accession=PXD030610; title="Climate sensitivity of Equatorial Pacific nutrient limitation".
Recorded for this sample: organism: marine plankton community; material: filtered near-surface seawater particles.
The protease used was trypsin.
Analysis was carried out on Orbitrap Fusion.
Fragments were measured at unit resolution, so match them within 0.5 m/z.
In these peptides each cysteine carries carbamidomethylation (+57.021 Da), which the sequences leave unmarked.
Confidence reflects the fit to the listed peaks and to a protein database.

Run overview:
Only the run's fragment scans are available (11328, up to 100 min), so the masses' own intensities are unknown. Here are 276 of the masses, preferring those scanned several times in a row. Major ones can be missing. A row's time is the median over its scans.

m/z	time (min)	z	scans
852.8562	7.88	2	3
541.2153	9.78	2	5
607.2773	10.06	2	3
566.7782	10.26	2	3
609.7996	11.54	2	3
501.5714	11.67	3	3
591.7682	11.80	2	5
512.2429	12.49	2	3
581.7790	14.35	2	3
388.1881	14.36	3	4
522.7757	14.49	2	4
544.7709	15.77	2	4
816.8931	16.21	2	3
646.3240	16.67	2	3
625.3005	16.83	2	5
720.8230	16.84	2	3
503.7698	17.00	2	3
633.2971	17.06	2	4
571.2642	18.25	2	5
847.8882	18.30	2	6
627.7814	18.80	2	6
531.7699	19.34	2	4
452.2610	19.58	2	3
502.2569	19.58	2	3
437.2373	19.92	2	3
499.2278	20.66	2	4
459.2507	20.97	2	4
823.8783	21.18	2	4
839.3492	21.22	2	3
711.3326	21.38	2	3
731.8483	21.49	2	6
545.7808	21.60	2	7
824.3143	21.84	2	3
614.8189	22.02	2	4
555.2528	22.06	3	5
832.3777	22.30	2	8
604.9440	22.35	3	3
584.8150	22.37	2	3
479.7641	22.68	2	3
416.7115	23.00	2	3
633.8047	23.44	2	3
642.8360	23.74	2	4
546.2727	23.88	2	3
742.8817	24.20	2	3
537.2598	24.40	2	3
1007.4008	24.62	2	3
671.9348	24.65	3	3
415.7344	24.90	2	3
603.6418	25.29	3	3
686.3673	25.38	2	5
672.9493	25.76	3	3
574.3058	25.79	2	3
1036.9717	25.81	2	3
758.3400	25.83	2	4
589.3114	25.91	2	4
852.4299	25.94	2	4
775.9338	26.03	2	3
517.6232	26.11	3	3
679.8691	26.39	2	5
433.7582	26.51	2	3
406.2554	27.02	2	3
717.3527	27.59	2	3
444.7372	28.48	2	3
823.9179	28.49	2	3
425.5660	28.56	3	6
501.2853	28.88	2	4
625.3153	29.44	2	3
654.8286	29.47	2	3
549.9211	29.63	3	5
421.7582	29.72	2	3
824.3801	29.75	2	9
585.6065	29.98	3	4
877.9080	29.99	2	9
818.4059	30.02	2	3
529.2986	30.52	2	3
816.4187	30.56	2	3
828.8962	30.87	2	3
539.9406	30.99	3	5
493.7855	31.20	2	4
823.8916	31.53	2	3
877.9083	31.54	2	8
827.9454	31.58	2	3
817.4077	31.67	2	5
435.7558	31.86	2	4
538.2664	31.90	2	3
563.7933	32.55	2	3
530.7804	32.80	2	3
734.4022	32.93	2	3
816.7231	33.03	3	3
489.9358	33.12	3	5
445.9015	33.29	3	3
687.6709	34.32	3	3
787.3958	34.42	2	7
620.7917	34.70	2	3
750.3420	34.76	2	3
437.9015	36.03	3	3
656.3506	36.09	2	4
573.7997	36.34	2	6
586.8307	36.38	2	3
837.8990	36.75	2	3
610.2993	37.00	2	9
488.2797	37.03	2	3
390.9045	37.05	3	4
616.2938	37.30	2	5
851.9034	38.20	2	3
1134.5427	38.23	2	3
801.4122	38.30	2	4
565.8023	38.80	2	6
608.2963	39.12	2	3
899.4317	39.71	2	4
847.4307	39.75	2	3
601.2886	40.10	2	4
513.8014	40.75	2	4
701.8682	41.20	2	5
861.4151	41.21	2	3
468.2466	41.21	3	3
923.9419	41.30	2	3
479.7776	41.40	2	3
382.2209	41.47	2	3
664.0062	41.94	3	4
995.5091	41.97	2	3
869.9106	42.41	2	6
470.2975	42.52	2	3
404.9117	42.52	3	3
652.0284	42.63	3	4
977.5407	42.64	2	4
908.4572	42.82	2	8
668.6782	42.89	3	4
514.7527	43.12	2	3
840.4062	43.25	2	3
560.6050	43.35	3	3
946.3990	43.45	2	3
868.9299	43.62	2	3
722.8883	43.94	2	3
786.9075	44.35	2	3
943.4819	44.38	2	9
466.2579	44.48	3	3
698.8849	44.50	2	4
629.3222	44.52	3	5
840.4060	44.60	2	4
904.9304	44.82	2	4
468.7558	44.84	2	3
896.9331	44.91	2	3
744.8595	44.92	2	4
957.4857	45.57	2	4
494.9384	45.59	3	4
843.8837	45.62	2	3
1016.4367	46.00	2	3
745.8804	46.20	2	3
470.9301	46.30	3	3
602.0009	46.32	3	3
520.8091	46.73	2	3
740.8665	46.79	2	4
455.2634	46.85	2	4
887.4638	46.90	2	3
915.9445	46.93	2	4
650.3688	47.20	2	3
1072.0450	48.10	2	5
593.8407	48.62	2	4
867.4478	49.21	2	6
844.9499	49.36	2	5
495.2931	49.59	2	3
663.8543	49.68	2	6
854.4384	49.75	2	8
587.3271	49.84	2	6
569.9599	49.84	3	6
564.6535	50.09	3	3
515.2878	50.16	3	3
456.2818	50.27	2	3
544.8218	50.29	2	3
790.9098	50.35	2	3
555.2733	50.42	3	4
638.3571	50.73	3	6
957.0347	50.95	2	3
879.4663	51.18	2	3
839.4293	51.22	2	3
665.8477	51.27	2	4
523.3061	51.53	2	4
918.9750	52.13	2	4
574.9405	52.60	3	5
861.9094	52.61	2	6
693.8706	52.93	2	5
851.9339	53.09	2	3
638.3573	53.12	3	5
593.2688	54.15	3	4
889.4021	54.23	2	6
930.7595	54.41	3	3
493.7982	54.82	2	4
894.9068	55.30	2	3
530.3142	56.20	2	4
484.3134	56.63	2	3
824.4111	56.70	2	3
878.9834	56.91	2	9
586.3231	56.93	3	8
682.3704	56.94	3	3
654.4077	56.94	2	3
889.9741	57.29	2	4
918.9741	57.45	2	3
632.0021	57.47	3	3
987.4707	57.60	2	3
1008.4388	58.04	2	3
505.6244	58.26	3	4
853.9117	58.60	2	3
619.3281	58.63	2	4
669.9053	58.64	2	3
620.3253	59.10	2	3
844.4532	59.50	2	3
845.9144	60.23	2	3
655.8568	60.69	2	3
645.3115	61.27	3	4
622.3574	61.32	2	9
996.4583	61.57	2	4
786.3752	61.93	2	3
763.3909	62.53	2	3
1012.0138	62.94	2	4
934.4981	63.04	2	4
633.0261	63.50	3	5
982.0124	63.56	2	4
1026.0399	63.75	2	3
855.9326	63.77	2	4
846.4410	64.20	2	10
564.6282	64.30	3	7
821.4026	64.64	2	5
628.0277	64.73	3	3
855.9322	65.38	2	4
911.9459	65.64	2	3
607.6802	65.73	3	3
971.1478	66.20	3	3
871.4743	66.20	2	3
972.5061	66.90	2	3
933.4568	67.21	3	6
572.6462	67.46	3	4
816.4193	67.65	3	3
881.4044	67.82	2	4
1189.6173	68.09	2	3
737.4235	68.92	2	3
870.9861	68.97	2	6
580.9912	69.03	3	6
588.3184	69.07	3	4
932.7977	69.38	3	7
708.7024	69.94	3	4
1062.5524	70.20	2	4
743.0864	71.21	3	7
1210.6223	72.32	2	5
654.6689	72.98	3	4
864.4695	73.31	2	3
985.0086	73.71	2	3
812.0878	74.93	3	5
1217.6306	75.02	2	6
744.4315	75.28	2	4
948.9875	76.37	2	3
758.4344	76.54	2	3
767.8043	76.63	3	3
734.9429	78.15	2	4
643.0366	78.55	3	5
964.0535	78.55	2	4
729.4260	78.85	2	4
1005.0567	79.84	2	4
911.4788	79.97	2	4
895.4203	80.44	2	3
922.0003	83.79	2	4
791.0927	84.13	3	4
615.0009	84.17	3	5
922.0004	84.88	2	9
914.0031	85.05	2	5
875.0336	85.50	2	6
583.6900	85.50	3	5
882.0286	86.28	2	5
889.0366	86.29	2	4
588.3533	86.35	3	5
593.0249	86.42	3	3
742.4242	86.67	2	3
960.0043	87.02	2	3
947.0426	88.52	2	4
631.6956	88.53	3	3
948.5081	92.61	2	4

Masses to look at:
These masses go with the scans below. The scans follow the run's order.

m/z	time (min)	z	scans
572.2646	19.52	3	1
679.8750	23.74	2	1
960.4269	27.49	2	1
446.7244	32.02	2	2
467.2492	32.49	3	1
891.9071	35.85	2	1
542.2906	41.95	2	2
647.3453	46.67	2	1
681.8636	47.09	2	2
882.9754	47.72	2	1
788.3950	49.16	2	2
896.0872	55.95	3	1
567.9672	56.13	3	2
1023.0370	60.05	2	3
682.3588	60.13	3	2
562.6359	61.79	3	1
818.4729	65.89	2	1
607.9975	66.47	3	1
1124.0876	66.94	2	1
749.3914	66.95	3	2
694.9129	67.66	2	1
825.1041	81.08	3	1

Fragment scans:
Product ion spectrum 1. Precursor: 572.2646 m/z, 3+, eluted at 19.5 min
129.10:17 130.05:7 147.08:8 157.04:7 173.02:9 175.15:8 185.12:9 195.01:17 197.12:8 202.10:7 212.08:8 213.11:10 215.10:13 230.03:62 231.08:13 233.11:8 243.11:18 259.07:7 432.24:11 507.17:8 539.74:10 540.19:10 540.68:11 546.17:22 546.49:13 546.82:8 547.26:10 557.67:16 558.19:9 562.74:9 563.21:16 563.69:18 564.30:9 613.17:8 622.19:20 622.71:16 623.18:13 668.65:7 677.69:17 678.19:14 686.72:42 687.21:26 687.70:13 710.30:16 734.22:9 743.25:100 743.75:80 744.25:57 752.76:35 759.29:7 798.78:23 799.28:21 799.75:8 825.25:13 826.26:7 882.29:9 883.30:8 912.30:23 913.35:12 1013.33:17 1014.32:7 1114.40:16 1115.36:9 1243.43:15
Marked peaks:
147.08 → y1 +K
432.24 → y3 +RE
710.30 → y5 +YD
825.25 → y6 +D
912.30 → y7 +S
1013.33 → y8 +T
507.17 → y8 2+
1114.40 → y9 +T
557.67 → y9 2+
1243.43 → y10 +E
622.19 → y10 2+
686.72 → y11 2+ +E
743.25 → y12 2+ +I
230.03 → b2 +TQ
129.10 → y1-H2O
259.07 → y2-NH3
613.17 → y10-H2O 2+
677.69 → y11-H2O 2+
734.22 → y12-H2O 2+
212.08 → b2-H2O
202.10 → a2
826.26 → y6 13C
913.35 → y7 13C
1014.32 → y8 13C
1115.36 → y9 13C
Sequence: TQIEETTSDYDREK - 99%

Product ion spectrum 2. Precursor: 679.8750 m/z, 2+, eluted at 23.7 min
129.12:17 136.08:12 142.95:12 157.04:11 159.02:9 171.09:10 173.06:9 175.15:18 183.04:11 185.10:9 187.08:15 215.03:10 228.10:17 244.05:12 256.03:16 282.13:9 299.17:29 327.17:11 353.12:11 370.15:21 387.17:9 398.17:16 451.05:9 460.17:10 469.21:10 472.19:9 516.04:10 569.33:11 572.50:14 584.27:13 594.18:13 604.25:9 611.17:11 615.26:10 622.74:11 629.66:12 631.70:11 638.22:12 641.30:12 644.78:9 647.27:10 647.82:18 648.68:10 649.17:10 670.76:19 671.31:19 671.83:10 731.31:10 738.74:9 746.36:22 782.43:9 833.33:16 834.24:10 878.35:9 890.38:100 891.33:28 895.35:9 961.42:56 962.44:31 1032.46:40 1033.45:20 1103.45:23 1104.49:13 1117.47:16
Marked peaks:
175.15 → y1 +R
460.17 → y4 +VSV
746.36 → y7 +GTQ
833.33 → y8 +S
890.38 → y9 +G
961.42 → y10 +A
1032.46 → y11 +A
1103.45 → y12 +A
157.04 → b2 +VG
256.03 → b3 +V
327.17 → b4 +A
398.17 → b5 +A
469.21 → b6 +A
129.12 → a2
228.10 → a3
299.17 → a4
370.15 → a5
670.76 → p-H2O 2+
834.24 → y8 13C
891.33 → y9 13C
962.44 → y10 13C
1033.45 → y11 13C
1104.49 → y12 13C
Sequence: VGVAAAGSGTQVSVR - 99%

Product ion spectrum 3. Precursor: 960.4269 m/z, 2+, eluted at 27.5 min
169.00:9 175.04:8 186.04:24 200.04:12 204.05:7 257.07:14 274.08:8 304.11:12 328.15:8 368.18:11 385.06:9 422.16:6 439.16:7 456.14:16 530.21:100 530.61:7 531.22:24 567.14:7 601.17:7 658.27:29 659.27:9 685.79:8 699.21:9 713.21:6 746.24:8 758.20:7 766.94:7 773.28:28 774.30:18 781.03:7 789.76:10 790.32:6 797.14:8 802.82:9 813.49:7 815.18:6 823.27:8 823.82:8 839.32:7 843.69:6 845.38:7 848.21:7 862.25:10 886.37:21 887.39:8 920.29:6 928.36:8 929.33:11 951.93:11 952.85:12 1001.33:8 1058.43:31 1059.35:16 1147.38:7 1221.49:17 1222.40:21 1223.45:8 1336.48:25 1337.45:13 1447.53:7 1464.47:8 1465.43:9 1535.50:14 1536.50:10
Marked peaks:
175.04 → y1 +R
304.11 → y2 +E
530.21 → y4 +PE
601.17 → y5 +A
658.27 → y6 +G
773.28 → y7 +D
886.37 → y8 +I
1001.33 → y9 +D
1058.43 → y10 +G
1221.49 → y11 +Y
1336.48 → y12 +D
1464.47 → y13 +Q
1535.50 → y14 +A
186.04 → b2 +GQ
257.07 → b3 +A
385.06 → b4 +Q
456.14 → b5 +A
699.21 → b7 +QD
862.25 → b8 +Y
1147.38 → b11 +GDI
1447.53 → y13-NH3
823.27 → y15-H2O 2+
169.00 → b2-NH3
368.18 → b4-NH3
439.16 → b5-NH3
567.14 → b6-NH3
845.38 → b8-NH3
659.27 → y6 13C
774.30 → y7 13C
887.39 → y8 13C
1059.35 → y10 13C
1337.45 → y12 13C
1536.50 → y14 13C
Sequence: GQAQAQDYGDIDGAPEER - 99%

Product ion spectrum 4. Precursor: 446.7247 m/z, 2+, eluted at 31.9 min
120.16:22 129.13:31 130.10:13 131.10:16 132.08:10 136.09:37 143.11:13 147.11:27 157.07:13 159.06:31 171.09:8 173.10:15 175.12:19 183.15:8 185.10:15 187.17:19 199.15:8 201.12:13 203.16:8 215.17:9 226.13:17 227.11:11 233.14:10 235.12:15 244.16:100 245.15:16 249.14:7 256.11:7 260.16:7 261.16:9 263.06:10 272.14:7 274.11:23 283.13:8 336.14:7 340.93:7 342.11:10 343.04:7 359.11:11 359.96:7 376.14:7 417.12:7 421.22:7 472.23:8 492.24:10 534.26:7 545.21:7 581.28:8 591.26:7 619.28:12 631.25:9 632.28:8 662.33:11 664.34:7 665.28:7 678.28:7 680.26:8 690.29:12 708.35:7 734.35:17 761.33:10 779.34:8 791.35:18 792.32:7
Marked peaks:
147.11 → y1 +K
244.16 → y2 +P
359.11 → y3 +D
472.23 → y4 +L
619.28 → y5 +F
734.35 → y6 +D
791.35 → y7 +G
159.06 → b2 +TG
274.11 → b3 +D
421.22 → b4 +F
534.26 → b5 +L
129.13 → y1-H2O
226.13 → y2-H2O
342.11 → y3-NH3
256.11 → b3-H2O
631.25 → b6-H2O
131.10 → a2
120.16 → immonium F
792.32 → y7 13C
Sequence: TGDFLDPK - 99%

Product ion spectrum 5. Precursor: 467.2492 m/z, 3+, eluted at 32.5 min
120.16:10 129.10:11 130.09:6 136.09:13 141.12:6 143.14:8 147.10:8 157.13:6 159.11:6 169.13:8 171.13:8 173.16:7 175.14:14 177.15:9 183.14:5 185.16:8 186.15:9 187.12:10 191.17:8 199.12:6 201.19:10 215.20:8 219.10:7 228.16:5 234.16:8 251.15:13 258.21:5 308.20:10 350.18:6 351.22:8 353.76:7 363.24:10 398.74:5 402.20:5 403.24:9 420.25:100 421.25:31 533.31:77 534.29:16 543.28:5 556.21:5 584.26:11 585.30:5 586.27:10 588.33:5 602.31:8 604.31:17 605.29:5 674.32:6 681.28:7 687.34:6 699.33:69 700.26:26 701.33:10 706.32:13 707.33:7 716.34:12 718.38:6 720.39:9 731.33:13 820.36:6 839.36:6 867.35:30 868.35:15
Marked peaks:
175.14 → y1 +R
363.24 → y3 +ST
420.25 → y4 +G
533.31 → y5 +I
604.31 → y6 +A
351.22 → y7 2+ +P
251.15 → b2 +IH
308.20 → b3 +G
584.26 → b5 +IY
699.33 → b6 +D
350.18 → b6 2+
398.74 → b7 2+ +P
867.35 → b8 +A
157.13 → y1-H2O
258.21 → y2-H2O
402.20 → y4-H2O
403.24 → b4-H2O or y4-NH3
136.09 → immonium Y
534.29 → y5 13C
585.30 → b5 13C
605.29 → y6 13C
700.26 → b6 13C
868.35 → b8 13C
Sequence: IHGIYDPAIGSTR - 99%

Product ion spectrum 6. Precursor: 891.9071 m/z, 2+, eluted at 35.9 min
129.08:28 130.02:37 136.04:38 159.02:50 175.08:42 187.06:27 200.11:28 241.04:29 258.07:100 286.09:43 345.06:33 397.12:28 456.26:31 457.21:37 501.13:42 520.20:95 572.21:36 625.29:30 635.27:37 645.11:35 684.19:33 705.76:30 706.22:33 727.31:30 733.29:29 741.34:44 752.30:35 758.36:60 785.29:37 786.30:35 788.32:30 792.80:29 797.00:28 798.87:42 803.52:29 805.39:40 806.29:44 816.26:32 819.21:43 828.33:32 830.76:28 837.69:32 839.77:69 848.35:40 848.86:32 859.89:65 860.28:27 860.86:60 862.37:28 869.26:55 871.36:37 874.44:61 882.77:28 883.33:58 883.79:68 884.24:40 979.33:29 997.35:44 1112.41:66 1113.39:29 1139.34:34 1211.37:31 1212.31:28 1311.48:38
Marked peaks:
520.20 → y4
635.27 → y5 +D
706.22 → y6 +A
869.26 → y7 +Y
997.35 → y9 +GA
1112.41 → y10 +D
1211.37 → y11 +V
705.76 → y13 2+ +QA
798.87 → y15 2+ +VS
286.09 → b2 +WV
501.13 → b4 +SQ
572.21 → b5 +A
129.08 → y1-H2O
979.33 → y9-H2O
258.07 → a2
345.06 → a3
758.36 → a7
882.77 → p-H2O 2+
136.04 → immonium Y
1113.39 → y10 13C
1212.31 → y11 13C
Sequence: WVSQAVDGAYADPEM[Oxidation]K - 99%

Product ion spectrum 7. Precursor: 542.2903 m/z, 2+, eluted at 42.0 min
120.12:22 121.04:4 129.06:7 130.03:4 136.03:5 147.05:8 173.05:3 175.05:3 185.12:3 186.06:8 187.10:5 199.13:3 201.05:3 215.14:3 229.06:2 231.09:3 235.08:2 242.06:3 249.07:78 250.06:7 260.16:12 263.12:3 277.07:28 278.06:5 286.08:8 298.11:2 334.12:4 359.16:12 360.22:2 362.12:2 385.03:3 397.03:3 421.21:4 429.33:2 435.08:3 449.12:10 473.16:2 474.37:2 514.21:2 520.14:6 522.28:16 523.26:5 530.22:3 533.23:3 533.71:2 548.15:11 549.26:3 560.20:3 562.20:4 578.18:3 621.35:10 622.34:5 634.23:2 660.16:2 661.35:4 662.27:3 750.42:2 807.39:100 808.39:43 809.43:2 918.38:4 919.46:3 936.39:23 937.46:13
Marked peaks:
147.05 → y1 +K
260.16 → y2 +L
359.16 → y3 +V
522.28 → y4 +Y
621.35 → y5 +V
750.42 → y6 +E
807.39 → y7 +G
936.39 → y8 +E
277.07 → b2 +FE
334.12 → b3 +G
562.20 → b5 +EV
937.46 → b8 +YVL
129.06 → y1-H2O
918.38 → y8-H2O
249.07 → a2
136.03 → immonium Y
360.22 → y3 13C
523.26 → y4 13C
622.34 → y5 13C
808.39 → y7 13C
Sequence: FEGEVYVLK - 99%

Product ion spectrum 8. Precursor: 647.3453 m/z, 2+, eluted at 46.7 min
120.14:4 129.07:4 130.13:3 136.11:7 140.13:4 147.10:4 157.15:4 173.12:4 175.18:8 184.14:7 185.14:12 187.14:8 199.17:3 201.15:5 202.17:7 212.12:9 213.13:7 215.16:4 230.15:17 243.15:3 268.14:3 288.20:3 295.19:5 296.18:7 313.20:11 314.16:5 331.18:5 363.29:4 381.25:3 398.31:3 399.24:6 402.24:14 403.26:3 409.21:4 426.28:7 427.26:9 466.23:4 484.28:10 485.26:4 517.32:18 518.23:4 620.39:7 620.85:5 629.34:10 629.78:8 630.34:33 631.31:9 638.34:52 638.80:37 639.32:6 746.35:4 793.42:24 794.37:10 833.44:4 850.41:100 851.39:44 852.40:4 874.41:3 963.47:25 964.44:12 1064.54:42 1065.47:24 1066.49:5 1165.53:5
Marked peaks:
175.18 → y1 +R
288.20 → y2 +L
402.24 → y3 +N
517.32 → y4 +D
630.34 → y5 +I
793.42 → y6 +Y
850.41 → y7 +G
963.47 → y8 +L
1064.54 → y9 +T
1165.53 → y10 +T
230.15 → b2 +QT
331.18 → b3 +T
157.15 → y1-H2O
833.44 → y7-NH3
212.12 → b2-H2O
313.20 → b3-H2O
426.28 → b4-H2O
427.26 → b4-NH3
484.28 → b5-NH3
874.41 → b8-H2O
202.17 → a2
638.34 → p-H2O 2+
136.11 → immonium Y
403.26 → y3 13C
485.26 → b5-NH3 13C
518.23 → y4 13C
631.31 → y5 13C
794.37 → y6 13C
851.39 → y7 13C
964.44 → y8 13C
1065.47 → y9 13C
Sequence: QTTLGYIDNLR - 99%

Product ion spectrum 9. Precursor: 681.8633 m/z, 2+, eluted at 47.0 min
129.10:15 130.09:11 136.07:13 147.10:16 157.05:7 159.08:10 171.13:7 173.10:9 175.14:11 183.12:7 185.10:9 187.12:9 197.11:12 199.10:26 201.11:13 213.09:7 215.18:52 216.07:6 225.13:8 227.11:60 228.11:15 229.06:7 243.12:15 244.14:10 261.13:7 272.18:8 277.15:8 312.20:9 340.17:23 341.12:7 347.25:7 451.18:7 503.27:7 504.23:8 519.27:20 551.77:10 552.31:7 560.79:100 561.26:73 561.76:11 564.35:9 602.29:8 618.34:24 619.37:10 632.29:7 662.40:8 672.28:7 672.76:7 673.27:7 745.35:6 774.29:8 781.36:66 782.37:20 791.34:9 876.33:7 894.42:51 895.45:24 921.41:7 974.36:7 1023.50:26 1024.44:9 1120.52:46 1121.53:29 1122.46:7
Marked peaks:
147.10 → y1 +K
347.25 → y3 +TV
519.27 → y5 +GD
618.34 → y6 +V
781.36 → y7 +Y
894.42 → y8 +I
1023.50 → y9 +E
1120.52 → y10 +P
560.79 → y10 2+
243.12 → b2 +EL
340.17 → b3 +P
745.35 → b6 +EIY
129.10 → y1-H2O
503.27 → y9-H2O 2+
551.77 → y10-H2O 2+
225.13 → b2-H2O
451.18 → b4-H2O
564.35 → b5-H2O
215.18 → a2
312.20 → a3
672.76 → p-H2O 2+
136.07 → immonium Y
619.37 → y6 13C
782.37 → y7 13C
895.45 → y8 13C
1024.44 → y9 13C
1121.53 → y10 13C
Sequence: ELPEIYVGDTVK - 99%

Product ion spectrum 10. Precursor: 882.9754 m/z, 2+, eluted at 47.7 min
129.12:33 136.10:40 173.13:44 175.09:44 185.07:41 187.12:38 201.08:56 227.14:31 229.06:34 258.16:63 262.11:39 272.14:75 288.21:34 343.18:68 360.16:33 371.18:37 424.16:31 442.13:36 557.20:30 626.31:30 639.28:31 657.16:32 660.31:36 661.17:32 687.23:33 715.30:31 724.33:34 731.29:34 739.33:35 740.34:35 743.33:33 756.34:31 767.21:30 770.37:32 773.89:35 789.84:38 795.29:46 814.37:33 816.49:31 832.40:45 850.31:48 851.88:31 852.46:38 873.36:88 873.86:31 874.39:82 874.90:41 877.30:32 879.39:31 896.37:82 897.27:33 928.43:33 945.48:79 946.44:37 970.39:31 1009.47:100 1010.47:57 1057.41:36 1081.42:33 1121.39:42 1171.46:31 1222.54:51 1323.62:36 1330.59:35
Marked peaks:
175.09 → y1 +R
724.33 → y6
795.29 → y7 +A
896.37 → y8 +T
1009.47 → y9 +L
1222.54 → y11 +NV
1323.62 → y12 +T
832.40 → y16 2+
201.08 → b2 +TV
258.16 → b3 +G
371.18 → b4 +L
442.13 → b5 +A
657.16 → b7 +TN
756.34 → b8 +V
424.16 → b5-H2O
639.28 → b7-H2O
173.13 → a2
873.86 → p-H2O 2+
897.27 → y8 13C
1010.47 → y9 13C
Sequence: TVGLATNVLTAM[Oxidation]GM[Oxidation]VVR - 99%

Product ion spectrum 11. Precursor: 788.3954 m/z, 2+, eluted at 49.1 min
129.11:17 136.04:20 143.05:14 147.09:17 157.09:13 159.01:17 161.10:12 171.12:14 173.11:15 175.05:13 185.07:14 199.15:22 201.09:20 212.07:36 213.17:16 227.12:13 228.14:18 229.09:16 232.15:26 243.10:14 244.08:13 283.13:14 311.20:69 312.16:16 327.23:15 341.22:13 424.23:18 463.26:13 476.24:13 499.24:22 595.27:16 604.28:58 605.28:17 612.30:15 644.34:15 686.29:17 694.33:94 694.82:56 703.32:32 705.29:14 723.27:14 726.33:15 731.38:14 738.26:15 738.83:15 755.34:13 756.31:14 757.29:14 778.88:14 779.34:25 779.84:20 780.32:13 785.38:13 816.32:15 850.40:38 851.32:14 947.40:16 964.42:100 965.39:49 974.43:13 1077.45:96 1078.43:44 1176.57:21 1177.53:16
Marked peaks:
175.05 → y1 +R
232.15 → y2 +G
476.24 → y4 +ED
604.28 → y6 +GA
703.32 → y7 +V
850.40 → y8 +F
964.42 → y9 +N
1077.45 → y10 +I
1176.57 → y11 +V
694.33 → y13 2+ +PN
499.24 → b5
612.30 → b6 +I
726.33 → b7 +N
157.09 → y1-H2O
686.29 → y7-NH3
947.40 → y9-NH3
171.12 → b2-H2O
595.27 → b6-NH3
161.10 → a2
779.34 → p-H2O 2+
605.28 → y6 13C
851.32 → y8 13C
965.39 → y9 13C
1078.43 → y10 13C
1177.53 → y11 13C
Sequence: STPNVINFVGAEDGR - 99%

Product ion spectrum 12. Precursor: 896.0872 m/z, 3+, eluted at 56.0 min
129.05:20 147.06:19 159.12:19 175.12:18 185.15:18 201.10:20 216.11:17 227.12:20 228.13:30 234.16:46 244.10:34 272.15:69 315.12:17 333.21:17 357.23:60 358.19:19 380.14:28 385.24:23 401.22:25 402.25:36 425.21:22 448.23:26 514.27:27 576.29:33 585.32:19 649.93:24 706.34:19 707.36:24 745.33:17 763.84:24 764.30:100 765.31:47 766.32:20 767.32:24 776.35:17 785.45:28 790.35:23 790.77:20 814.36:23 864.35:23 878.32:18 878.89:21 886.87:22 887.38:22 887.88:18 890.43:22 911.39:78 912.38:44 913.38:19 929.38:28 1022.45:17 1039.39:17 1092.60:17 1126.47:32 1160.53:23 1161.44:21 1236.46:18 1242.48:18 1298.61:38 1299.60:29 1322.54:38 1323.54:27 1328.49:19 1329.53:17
Marked peaks: nothing assigned
Sequence: unknown

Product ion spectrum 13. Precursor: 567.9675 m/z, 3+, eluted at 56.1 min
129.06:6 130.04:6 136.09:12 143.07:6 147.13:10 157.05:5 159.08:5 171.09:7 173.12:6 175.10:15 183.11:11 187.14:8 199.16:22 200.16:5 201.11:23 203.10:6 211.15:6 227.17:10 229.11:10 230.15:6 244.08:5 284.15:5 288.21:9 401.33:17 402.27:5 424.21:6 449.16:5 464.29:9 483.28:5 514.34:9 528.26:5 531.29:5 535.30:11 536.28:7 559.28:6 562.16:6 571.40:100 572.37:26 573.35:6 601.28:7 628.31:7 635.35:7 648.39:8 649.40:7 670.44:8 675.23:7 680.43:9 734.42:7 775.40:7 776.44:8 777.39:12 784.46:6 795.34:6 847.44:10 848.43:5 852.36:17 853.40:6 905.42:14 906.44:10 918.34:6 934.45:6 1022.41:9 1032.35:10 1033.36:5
Marked peaks:
175.10 → y1 +R
288.21 → y2 +L
401.33 → y3 +L
201.11 → y3 2+
514.34 → y4 +L
571.40 → y5 +G
670.44 → y6 +V
784.46 → y7 +N
227.17 → b2 +LL
528.26 → b5 +DEG
675.23 → b6 +M[Oxidation]
918.34 → b9 +AGD
1032.35 → b10 +N
157.05 → y1-H2O
199.16 → a2
572.37 → y5 13C
1033.36 → b10 13C
Sequence: LLDEGM[Oxidation]AGDNVGLLLR - 99%

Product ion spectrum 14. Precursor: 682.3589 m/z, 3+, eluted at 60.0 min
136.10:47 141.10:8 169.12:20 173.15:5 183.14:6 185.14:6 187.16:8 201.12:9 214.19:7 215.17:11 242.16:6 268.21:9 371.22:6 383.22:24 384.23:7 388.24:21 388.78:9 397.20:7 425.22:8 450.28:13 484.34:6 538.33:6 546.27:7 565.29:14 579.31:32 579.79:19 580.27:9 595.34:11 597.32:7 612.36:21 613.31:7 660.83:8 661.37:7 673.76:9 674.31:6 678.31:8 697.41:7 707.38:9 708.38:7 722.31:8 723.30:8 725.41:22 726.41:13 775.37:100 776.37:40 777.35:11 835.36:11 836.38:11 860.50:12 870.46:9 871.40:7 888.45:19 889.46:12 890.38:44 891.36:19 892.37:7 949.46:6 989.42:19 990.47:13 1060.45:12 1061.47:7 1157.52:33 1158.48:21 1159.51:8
Marked peaks:
450.28 → y4
565.29 → y5 +D
678.31 → y6 +L
775.37 → y7 +P
388.24 → y7 2+
890.38 → y8 +D
989.42 → y9 +V
1060.45 → y10 +A
1157.52 → y11 +P
579.31 → y11 2+
660.83 → y12 2+ +Y
242.16 → b2 +QI
612.36 → b6
725.41 → b7 +I
888.45 → b8 +Y
425.22 → b4-NH3
538.33 → b5-NH3
595.34 → b6-NH3
707.38 → b7-H2O
870.46 → b8-H2O
484.34 → b9-H2O 2+
214.19 → a2
697.41 → a7
860.50 → a8
136.10 → immonium Y
613.31 → b6 13C
726.41 → b7 13C
776.37 → y7 13C
889.46 → b8 13C
891.36 → y8 13C
990.47 → y9 13C
1061.47 → y10 13C
1158.48 → y11 13C
Sequence: QIAELGIYPAVDPLDSTSR - 60%; alternatively QIAEIGIYPAVDPLDSTSR - 35%
Mass alone cannot separate the I and L versions.

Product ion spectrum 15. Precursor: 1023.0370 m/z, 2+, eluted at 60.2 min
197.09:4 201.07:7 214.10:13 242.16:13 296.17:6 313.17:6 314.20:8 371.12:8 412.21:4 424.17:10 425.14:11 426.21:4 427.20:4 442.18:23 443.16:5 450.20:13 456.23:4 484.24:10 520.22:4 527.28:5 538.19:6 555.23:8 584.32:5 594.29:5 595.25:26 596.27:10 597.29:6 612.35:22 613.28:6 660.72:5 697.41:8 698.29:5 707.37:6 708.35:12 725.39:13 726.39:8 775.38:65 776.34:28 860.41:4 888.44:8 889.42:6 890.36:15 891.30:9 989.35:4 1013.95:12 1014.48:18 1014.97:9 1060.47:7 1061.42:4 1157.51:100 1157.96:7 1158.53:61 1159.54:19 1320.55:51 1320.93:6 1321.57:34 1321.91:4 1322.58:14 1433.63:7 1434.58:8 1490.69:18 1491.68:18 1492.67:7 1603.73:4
Marked peaks:
450.20 → y4
775.38 → y7 +PLD
890.36 → y8 +D
989.35 → y9 +V
1060.47 → y10 +A
1157.51 → y11 +P
1320.55 → y12 +Y
660.72 → y12 2+
1433.63 → y13 +I
1490.69 → y14 +G
1603.73 → y15 +L
242.16 → b2 +QI
313.17 → b3 +A
442.18 → b4 +E
555.23 → b5 +L
612.35 → b6 +G
725.39 → b7 +I
888.44 → b8 +Y
296.17 → b3-NH3
424.17 → b4-H2O
425.14 → b4-NH3
538.19 → b5-NH3
594.29 → b6-H2O
595.25 → b6-NH3
707.37 → b7-H2O
708.35 → b7-NH3
214.10 → a2
527.28 → a5
584.32 → a6
697.41 → a7
860.41 → a8
1013.95 → p-H2O 2+
426.21 → b4-NH3 13C
443.16 → b4 13C
596.27 → b6-NH3 13C
613.28 → b6 13C
726.39 → b7 13C
776.34 → y7 13C
891.30 → y8 13C
1061.42 → y10 13C
1491.68 → y14 13C
Sequence: QIAELGIYPAVDPLDSTSR - 60%; alternatively QIAEIGIYPAVDPLDSTSR - 35%
Mass alone cannot separate the I and L versions.

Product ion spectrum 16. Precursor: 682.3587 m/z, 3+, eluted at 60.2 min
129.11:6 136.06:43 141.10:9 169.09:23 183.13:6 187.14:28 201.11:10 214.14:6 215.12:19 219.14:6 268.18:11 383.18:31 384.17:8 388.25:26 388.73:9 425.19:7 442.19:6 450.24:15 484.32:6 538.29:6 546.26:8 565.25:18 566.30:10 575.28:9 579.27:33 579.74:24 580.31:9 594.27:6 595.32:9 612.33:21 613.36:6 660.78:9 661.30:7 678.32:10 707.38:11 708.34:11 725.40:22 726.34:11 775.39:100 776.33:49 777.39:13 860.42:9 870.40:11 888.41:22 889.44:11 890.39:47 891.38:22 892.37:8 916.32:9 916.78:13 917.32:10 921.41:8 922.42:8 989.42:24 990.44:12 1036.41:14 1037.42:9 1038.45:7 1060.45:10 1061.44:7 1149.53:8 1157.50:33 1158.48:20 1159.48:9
Marked peaks:
450.24 → y4
565.25 → y5 +D
678.32 → y6 +L
775.39 → y7 +P
388.25 → y7 2+
890.39 → y8 +D
989.42 → y9 +V
1060.45 → y10 +A
1157.50 → y11 +P
579.27 → y11 2+
660.78 → y12 2+ +Y
442.19 → b4
612.33 → b6 +LG
725.40 → b7 +I
888.41 → b8 +Y
425.19 → b4-NH3
538.29 → b5-NH3
594.27 → b6-H2O
595.32 → b6-NH3
707.38 → b7-H2O
870.40 → b8-H2O
484.32 → b9-H2O 2+
214.14 → a2
708.34 → b7-NH3 or y13-H2O 2+
136.06 → immonium Y
613.36 → b6 13C
726.34 → b7 13C
776.33 → y7 13C
889.44 → b8 13C
891.38 → y8 13C
990.44 → y9 13C
1061.44 → y10 13C
1158.48 → y11 13C
Sequence: QIAELGIYPAVDPLDSTSR - 60%; alternatively QIAEIGIYPAVDPLDSTSR - 35%
Mass alone cannot separate the I and L versions.

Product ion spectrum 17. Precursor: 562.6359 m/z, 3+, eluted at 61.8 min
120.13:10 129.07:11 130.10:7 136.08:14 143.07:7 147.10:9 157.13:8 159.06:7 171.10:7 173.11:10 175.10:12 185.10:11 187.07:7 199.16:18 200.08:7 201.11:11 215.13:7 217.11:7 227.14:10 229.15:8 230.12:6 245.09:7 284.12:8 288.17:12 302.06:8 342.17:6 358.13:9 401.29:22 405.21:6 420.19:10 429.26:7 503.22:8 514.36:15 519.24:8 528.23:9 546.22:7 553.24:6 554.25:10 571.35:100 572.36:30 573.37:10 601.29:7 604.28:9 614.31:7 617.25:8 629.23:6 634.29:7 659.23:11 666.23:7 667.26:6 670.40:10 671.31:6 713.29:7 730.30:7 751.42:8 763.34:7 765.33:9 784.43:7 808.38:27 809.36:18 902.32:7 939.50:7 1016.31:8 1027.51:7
Compared with scan 13, this peptide measures about 15.99 Da lighter. Shared peaks include that scan's y1, y2, y3, y3 2+, y4, y5, y6 and y7. Moved by the same mass: scan 13's b6 to 659.23, b9 to 902.32, b10 to 1016.31.
Marked peaks:
175.10 → y1 +R
288.17 → y2 +L
401.29 → y3 +L
201.11 → y3 2+
514.36 → y4 +L
571.35 → y5 +G
670.40 → y6 +V
784.43 → y7 +N
1027.51 → y10 +AGD
227.14 → b2 +LL
342.17 → b3 +D
528.23 → b5 +EG
659.23 → b6 +M
902.32 → b9 +AGD
1016.31 → b10 +N
157.13 → y1-H2O
554.25 → y5-NH3
939.50 → y9-NH3
634.29 → b13-H2O 2+
199.16 → a2
572.36 → y5 13C
Sequence: LLDEGMAGDNVGLLLR - 99%

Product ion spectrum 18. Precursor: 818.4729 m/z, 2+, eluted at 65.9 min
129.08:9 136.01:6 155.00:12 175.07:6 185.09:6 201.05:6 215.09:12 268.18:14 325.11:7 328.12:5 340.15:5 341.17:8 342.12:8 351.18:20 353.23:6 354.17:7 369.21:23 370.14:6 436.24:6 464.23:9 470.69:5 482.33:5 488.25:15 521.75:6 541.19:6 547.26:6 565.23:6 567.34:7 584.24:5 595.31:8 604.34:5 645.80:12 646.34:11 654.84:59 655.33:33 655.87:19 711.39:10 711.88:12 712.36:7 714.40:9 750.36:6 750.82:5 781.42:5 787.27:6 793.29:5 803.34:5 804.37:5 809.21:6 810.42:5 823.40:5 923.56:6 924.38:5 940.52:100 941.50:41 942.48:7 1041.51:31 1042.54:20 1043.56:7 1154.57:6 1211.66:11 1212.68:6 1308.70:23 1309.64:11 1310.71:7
Marked peaks:
488.25 → y4
714.40 → y6 +LI
940.52 → y8 +PE
470.69 → y8 2+
1041.51 → y9 +T
1154.57 → y10 +L
1211.66 → y11 +G
1308.70 → y12 +P
654.84 → y12 2+
711.88 → y13 2+ +L
215.09 → b2 +VD
328.12 → b3 +L
482.33 → b5 +PG
595.31 → b6 +L
793.29 → b8 +TP
129.08 → y1-H2O
584.24 → y5-NH3
923.56 → y8-NH3
645.80 → y12-H2O 2+
464.23 → b5-H2O
567.34 → a6
941.50 → y8 13C
1042.54 → y9 13C
1212.68 → y11 13C
1309.64 → y12 13C
Sequence: VDLPGLTPELINNLK - 99%

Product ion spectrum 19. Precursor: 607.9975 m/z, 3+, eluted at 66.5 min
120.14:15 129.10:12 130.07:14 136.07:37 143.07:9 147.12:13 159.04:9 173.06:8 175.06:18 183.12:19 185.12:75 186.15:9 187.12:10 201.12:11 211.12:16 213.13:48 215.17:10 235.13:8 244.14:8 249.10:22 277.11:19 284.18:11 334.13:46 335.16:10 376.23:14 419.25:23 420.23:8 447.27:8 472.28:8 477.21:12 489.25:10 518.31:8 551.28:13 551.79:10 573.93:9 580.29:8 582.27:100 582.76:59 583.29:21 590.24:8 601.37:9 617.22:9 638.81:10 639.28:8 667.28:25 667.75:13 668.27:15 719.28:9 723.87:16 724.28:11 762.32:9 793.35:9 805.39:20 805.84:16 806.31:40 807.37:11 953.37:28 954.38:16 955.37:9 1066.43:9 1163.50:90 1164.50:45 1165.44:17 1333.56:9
Marked peaks:
175.06 → y1 +R
719.28 → y6
806.31 → y7 +S
953.37 → y8 +F
477.21 → y8 2+
1066.43 → y9 +L
1163.50 → y10 +P
582.27 → y10 2+
638.81 → y11 2+ +L
723.87 → y13 2+ +LG
805.39 → y14 2+ +Y
213.13 → b2 +IV
376.23 → b3 +Y
185.12 → a2
518.31 → a5
489.25 → y4 or b4
667.28 → y12 2+ or b12 2+
1333.56 → y12 or b12
120.14 → immonium F
136.07 → immonium Y
807.37 → y7 13C
954.38 → y8 13C
1164.50 → y10 13C
Sequence: IVYLGLPLFSDDDAKR - 99%

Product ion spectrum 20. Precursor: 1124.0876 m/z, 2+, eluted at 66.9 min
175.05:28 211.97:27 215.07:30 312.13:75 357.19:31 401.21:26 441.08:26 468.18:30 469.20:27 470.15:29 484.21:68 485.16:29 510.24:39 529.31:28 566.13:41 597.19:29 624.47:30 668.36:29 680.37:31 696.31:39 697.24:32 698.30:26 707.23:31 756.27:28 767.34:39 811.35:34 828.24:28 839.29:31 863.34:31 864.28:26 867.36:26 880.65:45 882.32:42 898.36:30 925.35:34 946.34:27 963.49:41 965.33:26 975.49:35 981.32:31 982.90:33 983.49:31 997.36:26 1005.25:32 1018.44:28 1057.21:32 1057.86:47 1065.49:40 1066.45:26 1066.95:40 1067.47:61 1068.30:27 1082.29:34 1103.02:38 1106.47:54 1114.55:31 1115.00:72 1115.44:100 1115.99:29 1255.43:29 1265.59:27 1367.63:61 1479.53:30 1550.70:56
Marked peaks:
175.05 → y1 +R
312.13 → y2 +H
484.21 → y4 +GD
597.19 → y5 +L
1065.49 → y9
1265.59 → y11 +AE
1550.70 → y14 +ALT
1018.44 → y19 2+
211.97 → b2 +NP
468.18 → b5 +AGQ
696.31 → b7 +DI
767.34 → b8 +A
981.32 → b10 +LT
963.49 → b10-H2O
668.36 → a7
1114.55 → p-H2O 2+
485.16 → y4 13C
1066.45 → y9 13C
Sequence: NPAGQDIALTAEVQQLLGDHR via the M+1 peak - 98%

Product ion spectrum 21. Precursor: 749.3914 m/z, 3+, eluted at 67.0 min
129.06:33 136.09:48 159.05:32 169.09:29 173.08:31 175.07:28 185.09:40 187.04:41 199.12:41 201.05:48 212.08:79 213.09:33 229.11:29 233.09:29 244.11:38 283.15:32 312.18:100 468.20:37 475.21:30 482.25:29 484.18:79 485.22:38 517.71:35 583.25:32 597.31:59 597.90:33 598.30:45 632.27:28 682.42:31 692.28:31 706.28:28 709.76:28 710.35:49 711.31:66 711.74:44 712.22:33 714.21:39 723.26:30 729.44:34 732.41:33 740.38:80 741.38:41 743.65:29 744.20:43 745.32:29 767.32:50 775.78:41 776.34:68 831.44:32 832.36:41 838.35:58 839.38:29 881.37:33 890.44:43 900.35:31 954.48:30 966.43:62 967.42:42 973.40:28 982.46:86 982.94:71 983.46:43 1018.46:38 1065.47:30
Marked peaks:
175.07 → y1 +R
312.18 → y2 +H
484.18 → y4 +GD
597.31 → y5 +L
710.35 → y6 +L
838.35 → y7 +Q
966.43 → y8 +Q
1065.47 → y9 +V
597.90 → y10 2+ +E
740.38 → y13 2+ +LTA
776.34 → y14 2+ +A
832.36 → y15 2+ +I
890.44 → y16 2+ +D
954.48 → y17 2+ +Q
982.46 → y18 2+ +G
1018.46 → y19 2+ +A
212.08 → b2 +NP
283.15 → b3 +A
468.20 → b5 +GQ
583.25 → b6 +D
767.32 → b8 +IA
973.40 → y18-H2O 2+
482.25 → b10-H2O 2+
517.71 → y14 3+ or b11-H2O 2+
632.27 → b13-H2O 2+ or b13-NH3 2+
743.65 → p-H2O 3+
839.38 → y7 13C
967.42 → y8 13C
Sequence: NPAGQDIALTAEVQQLLGDHR - 99%

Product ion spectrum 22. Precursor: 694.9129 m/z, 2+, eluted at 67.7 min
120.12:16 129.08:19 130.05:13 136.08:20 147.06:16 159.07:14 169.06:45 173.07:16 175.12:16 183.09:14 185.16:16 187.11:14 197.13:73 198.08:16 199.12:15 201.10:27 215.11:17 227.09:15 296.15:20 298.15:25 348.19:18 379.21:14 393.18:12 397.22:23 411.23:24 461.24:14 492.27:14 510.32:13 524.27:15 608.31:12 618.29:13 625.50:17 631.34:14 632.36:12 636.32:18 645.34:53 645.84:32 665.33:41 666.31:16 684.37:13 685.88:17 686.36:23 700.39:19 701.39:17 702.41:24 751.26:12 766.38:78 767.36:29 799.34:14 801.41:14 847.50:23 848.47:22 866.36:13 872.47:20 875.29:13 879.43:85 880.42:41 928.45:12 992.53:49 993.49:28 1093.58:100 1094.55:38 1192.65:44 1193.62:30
Marked peaks:
147.06 → y1 +K
348.19 → y4 +GSG
461.24 → y5 +L
608.31 → y6 +F
665.33 → y7 +G
766.38 → y8 +T
879.43 → y9 +L
992.53 → y10 +I
1093.58 → y11 +T
1192.65 → y12 +V
645.34 → y13 2+ +P
197.13 → b2 +VP
296.15 → b3 +V
397.22 → b4 +T
510.32 → b5 +I
928.45 → b9
129.08 → y1-H2O
187.11 → y2-NH3
379.21 → b4-H2O
492.27 → b5-H2O
169.06 → a2
685.88 → p-H2O 2+
120.12 → immonium F
666.31 → y7 13C
767.36 → y8 13C
880.42 → y9 13C
993.49 → y10 13C
1094.55 → y11 13C
1193.62 → y12 13C
Sequence: VPVTILTGFLGSGK - 99%

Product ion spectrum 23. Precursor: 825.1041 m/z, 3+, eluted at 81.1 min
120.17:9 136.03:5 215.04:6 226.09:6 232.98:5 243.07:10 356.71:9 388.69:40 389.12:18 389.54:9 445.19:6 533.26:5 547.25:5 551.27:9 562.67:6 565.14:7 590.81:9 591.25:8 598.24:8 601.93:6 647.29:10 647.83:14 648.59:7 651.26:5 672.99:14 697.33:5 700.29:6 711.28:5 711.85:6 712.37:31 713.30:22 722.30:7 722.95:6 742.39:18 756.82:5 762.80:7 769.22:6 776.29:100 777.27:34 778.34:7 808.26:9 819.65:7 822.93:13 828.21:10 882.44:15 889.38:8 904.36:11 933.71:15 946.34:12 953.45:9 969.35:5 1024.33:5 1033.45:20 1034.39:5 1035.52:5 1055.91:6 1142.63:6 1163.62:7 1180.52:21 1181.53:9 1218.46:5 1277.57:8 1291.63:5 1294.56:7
Marked peaks:
551.27 → y5
776.29 → y8 +PGA
388.69 → y8 2+
889.38 → y9 +L
445.19 → y9 2+
946.34 → y10 +G
1033.45 → y11 +S
1180.52 → y12 +F
243.07 → b2 +EL
598.24 → b6
882.44 → b9 +IGN
953.45 → b10 +A
533.26 → y5-H2O
1035.52 → b11-NH3
712.37 → b15-H2O 2+
215.04 → a2
590.81 → b13 2+ or y12 2+
647.29 → y13 2+ or b14 2+
120.17 → immonium F
777.27 → y8 13C
1034.39 → y11 13C
1181.53 → y12 13C
Sequence: ELIGQGIGNAVAGLFSGLPGAGATM[Oxidation]R - 99%

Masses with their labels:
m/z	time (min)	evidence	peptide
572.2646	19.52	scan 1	TQIEETTSDYDREK
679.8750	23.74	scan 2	VGVAAAGSGTQVSVR
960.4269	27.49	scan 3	GQAQAQDYGDIDGAPEER
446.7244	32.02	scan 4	TGDFLDPK
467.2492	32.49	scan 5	IHGIYDPAIGSTR
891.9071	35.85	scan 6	WVSQAVDGAYADPEM[Oxidation]K
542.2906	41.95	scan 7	FEGEVYVLK
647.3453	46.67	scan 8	QTTLGYIDNLR
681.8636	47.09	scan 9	ELPEIYVGDTVK
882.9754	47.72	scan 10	TVGLATNVLTAM[Oxidation]GM[Oxidation]VVR
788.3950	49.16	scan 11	STPNVINFVGAEDGR
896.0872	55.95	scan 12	unassigned
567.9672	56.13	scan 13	LLDEGM[Oxidation]AGDNVGLLLR
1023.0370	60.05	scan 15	QIAELGIYPAVDPLDSTSR (I or L uncertain)
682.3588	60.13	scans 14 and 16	QIAELGIYPAVDPLDSTSR (I or L uncertain)
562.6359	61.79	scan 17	LLDEGMAGDNVGLLLR
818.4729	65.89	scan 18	VDLPGLTPELINNLK
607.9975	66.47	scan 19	IVYLGLPLFSDDDAKR
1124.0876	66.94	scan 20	NPAGQDIALTAEVQQLLGDHR via the M+1 peak
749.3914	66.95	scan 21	NPAGQDIALTAEVQQLLGDHR
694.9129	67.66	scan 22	VPVTILTGFLGSGK
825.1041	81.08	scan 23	ELIGQGIGNAVAGLFSGLPGAGATM[Oxidation]R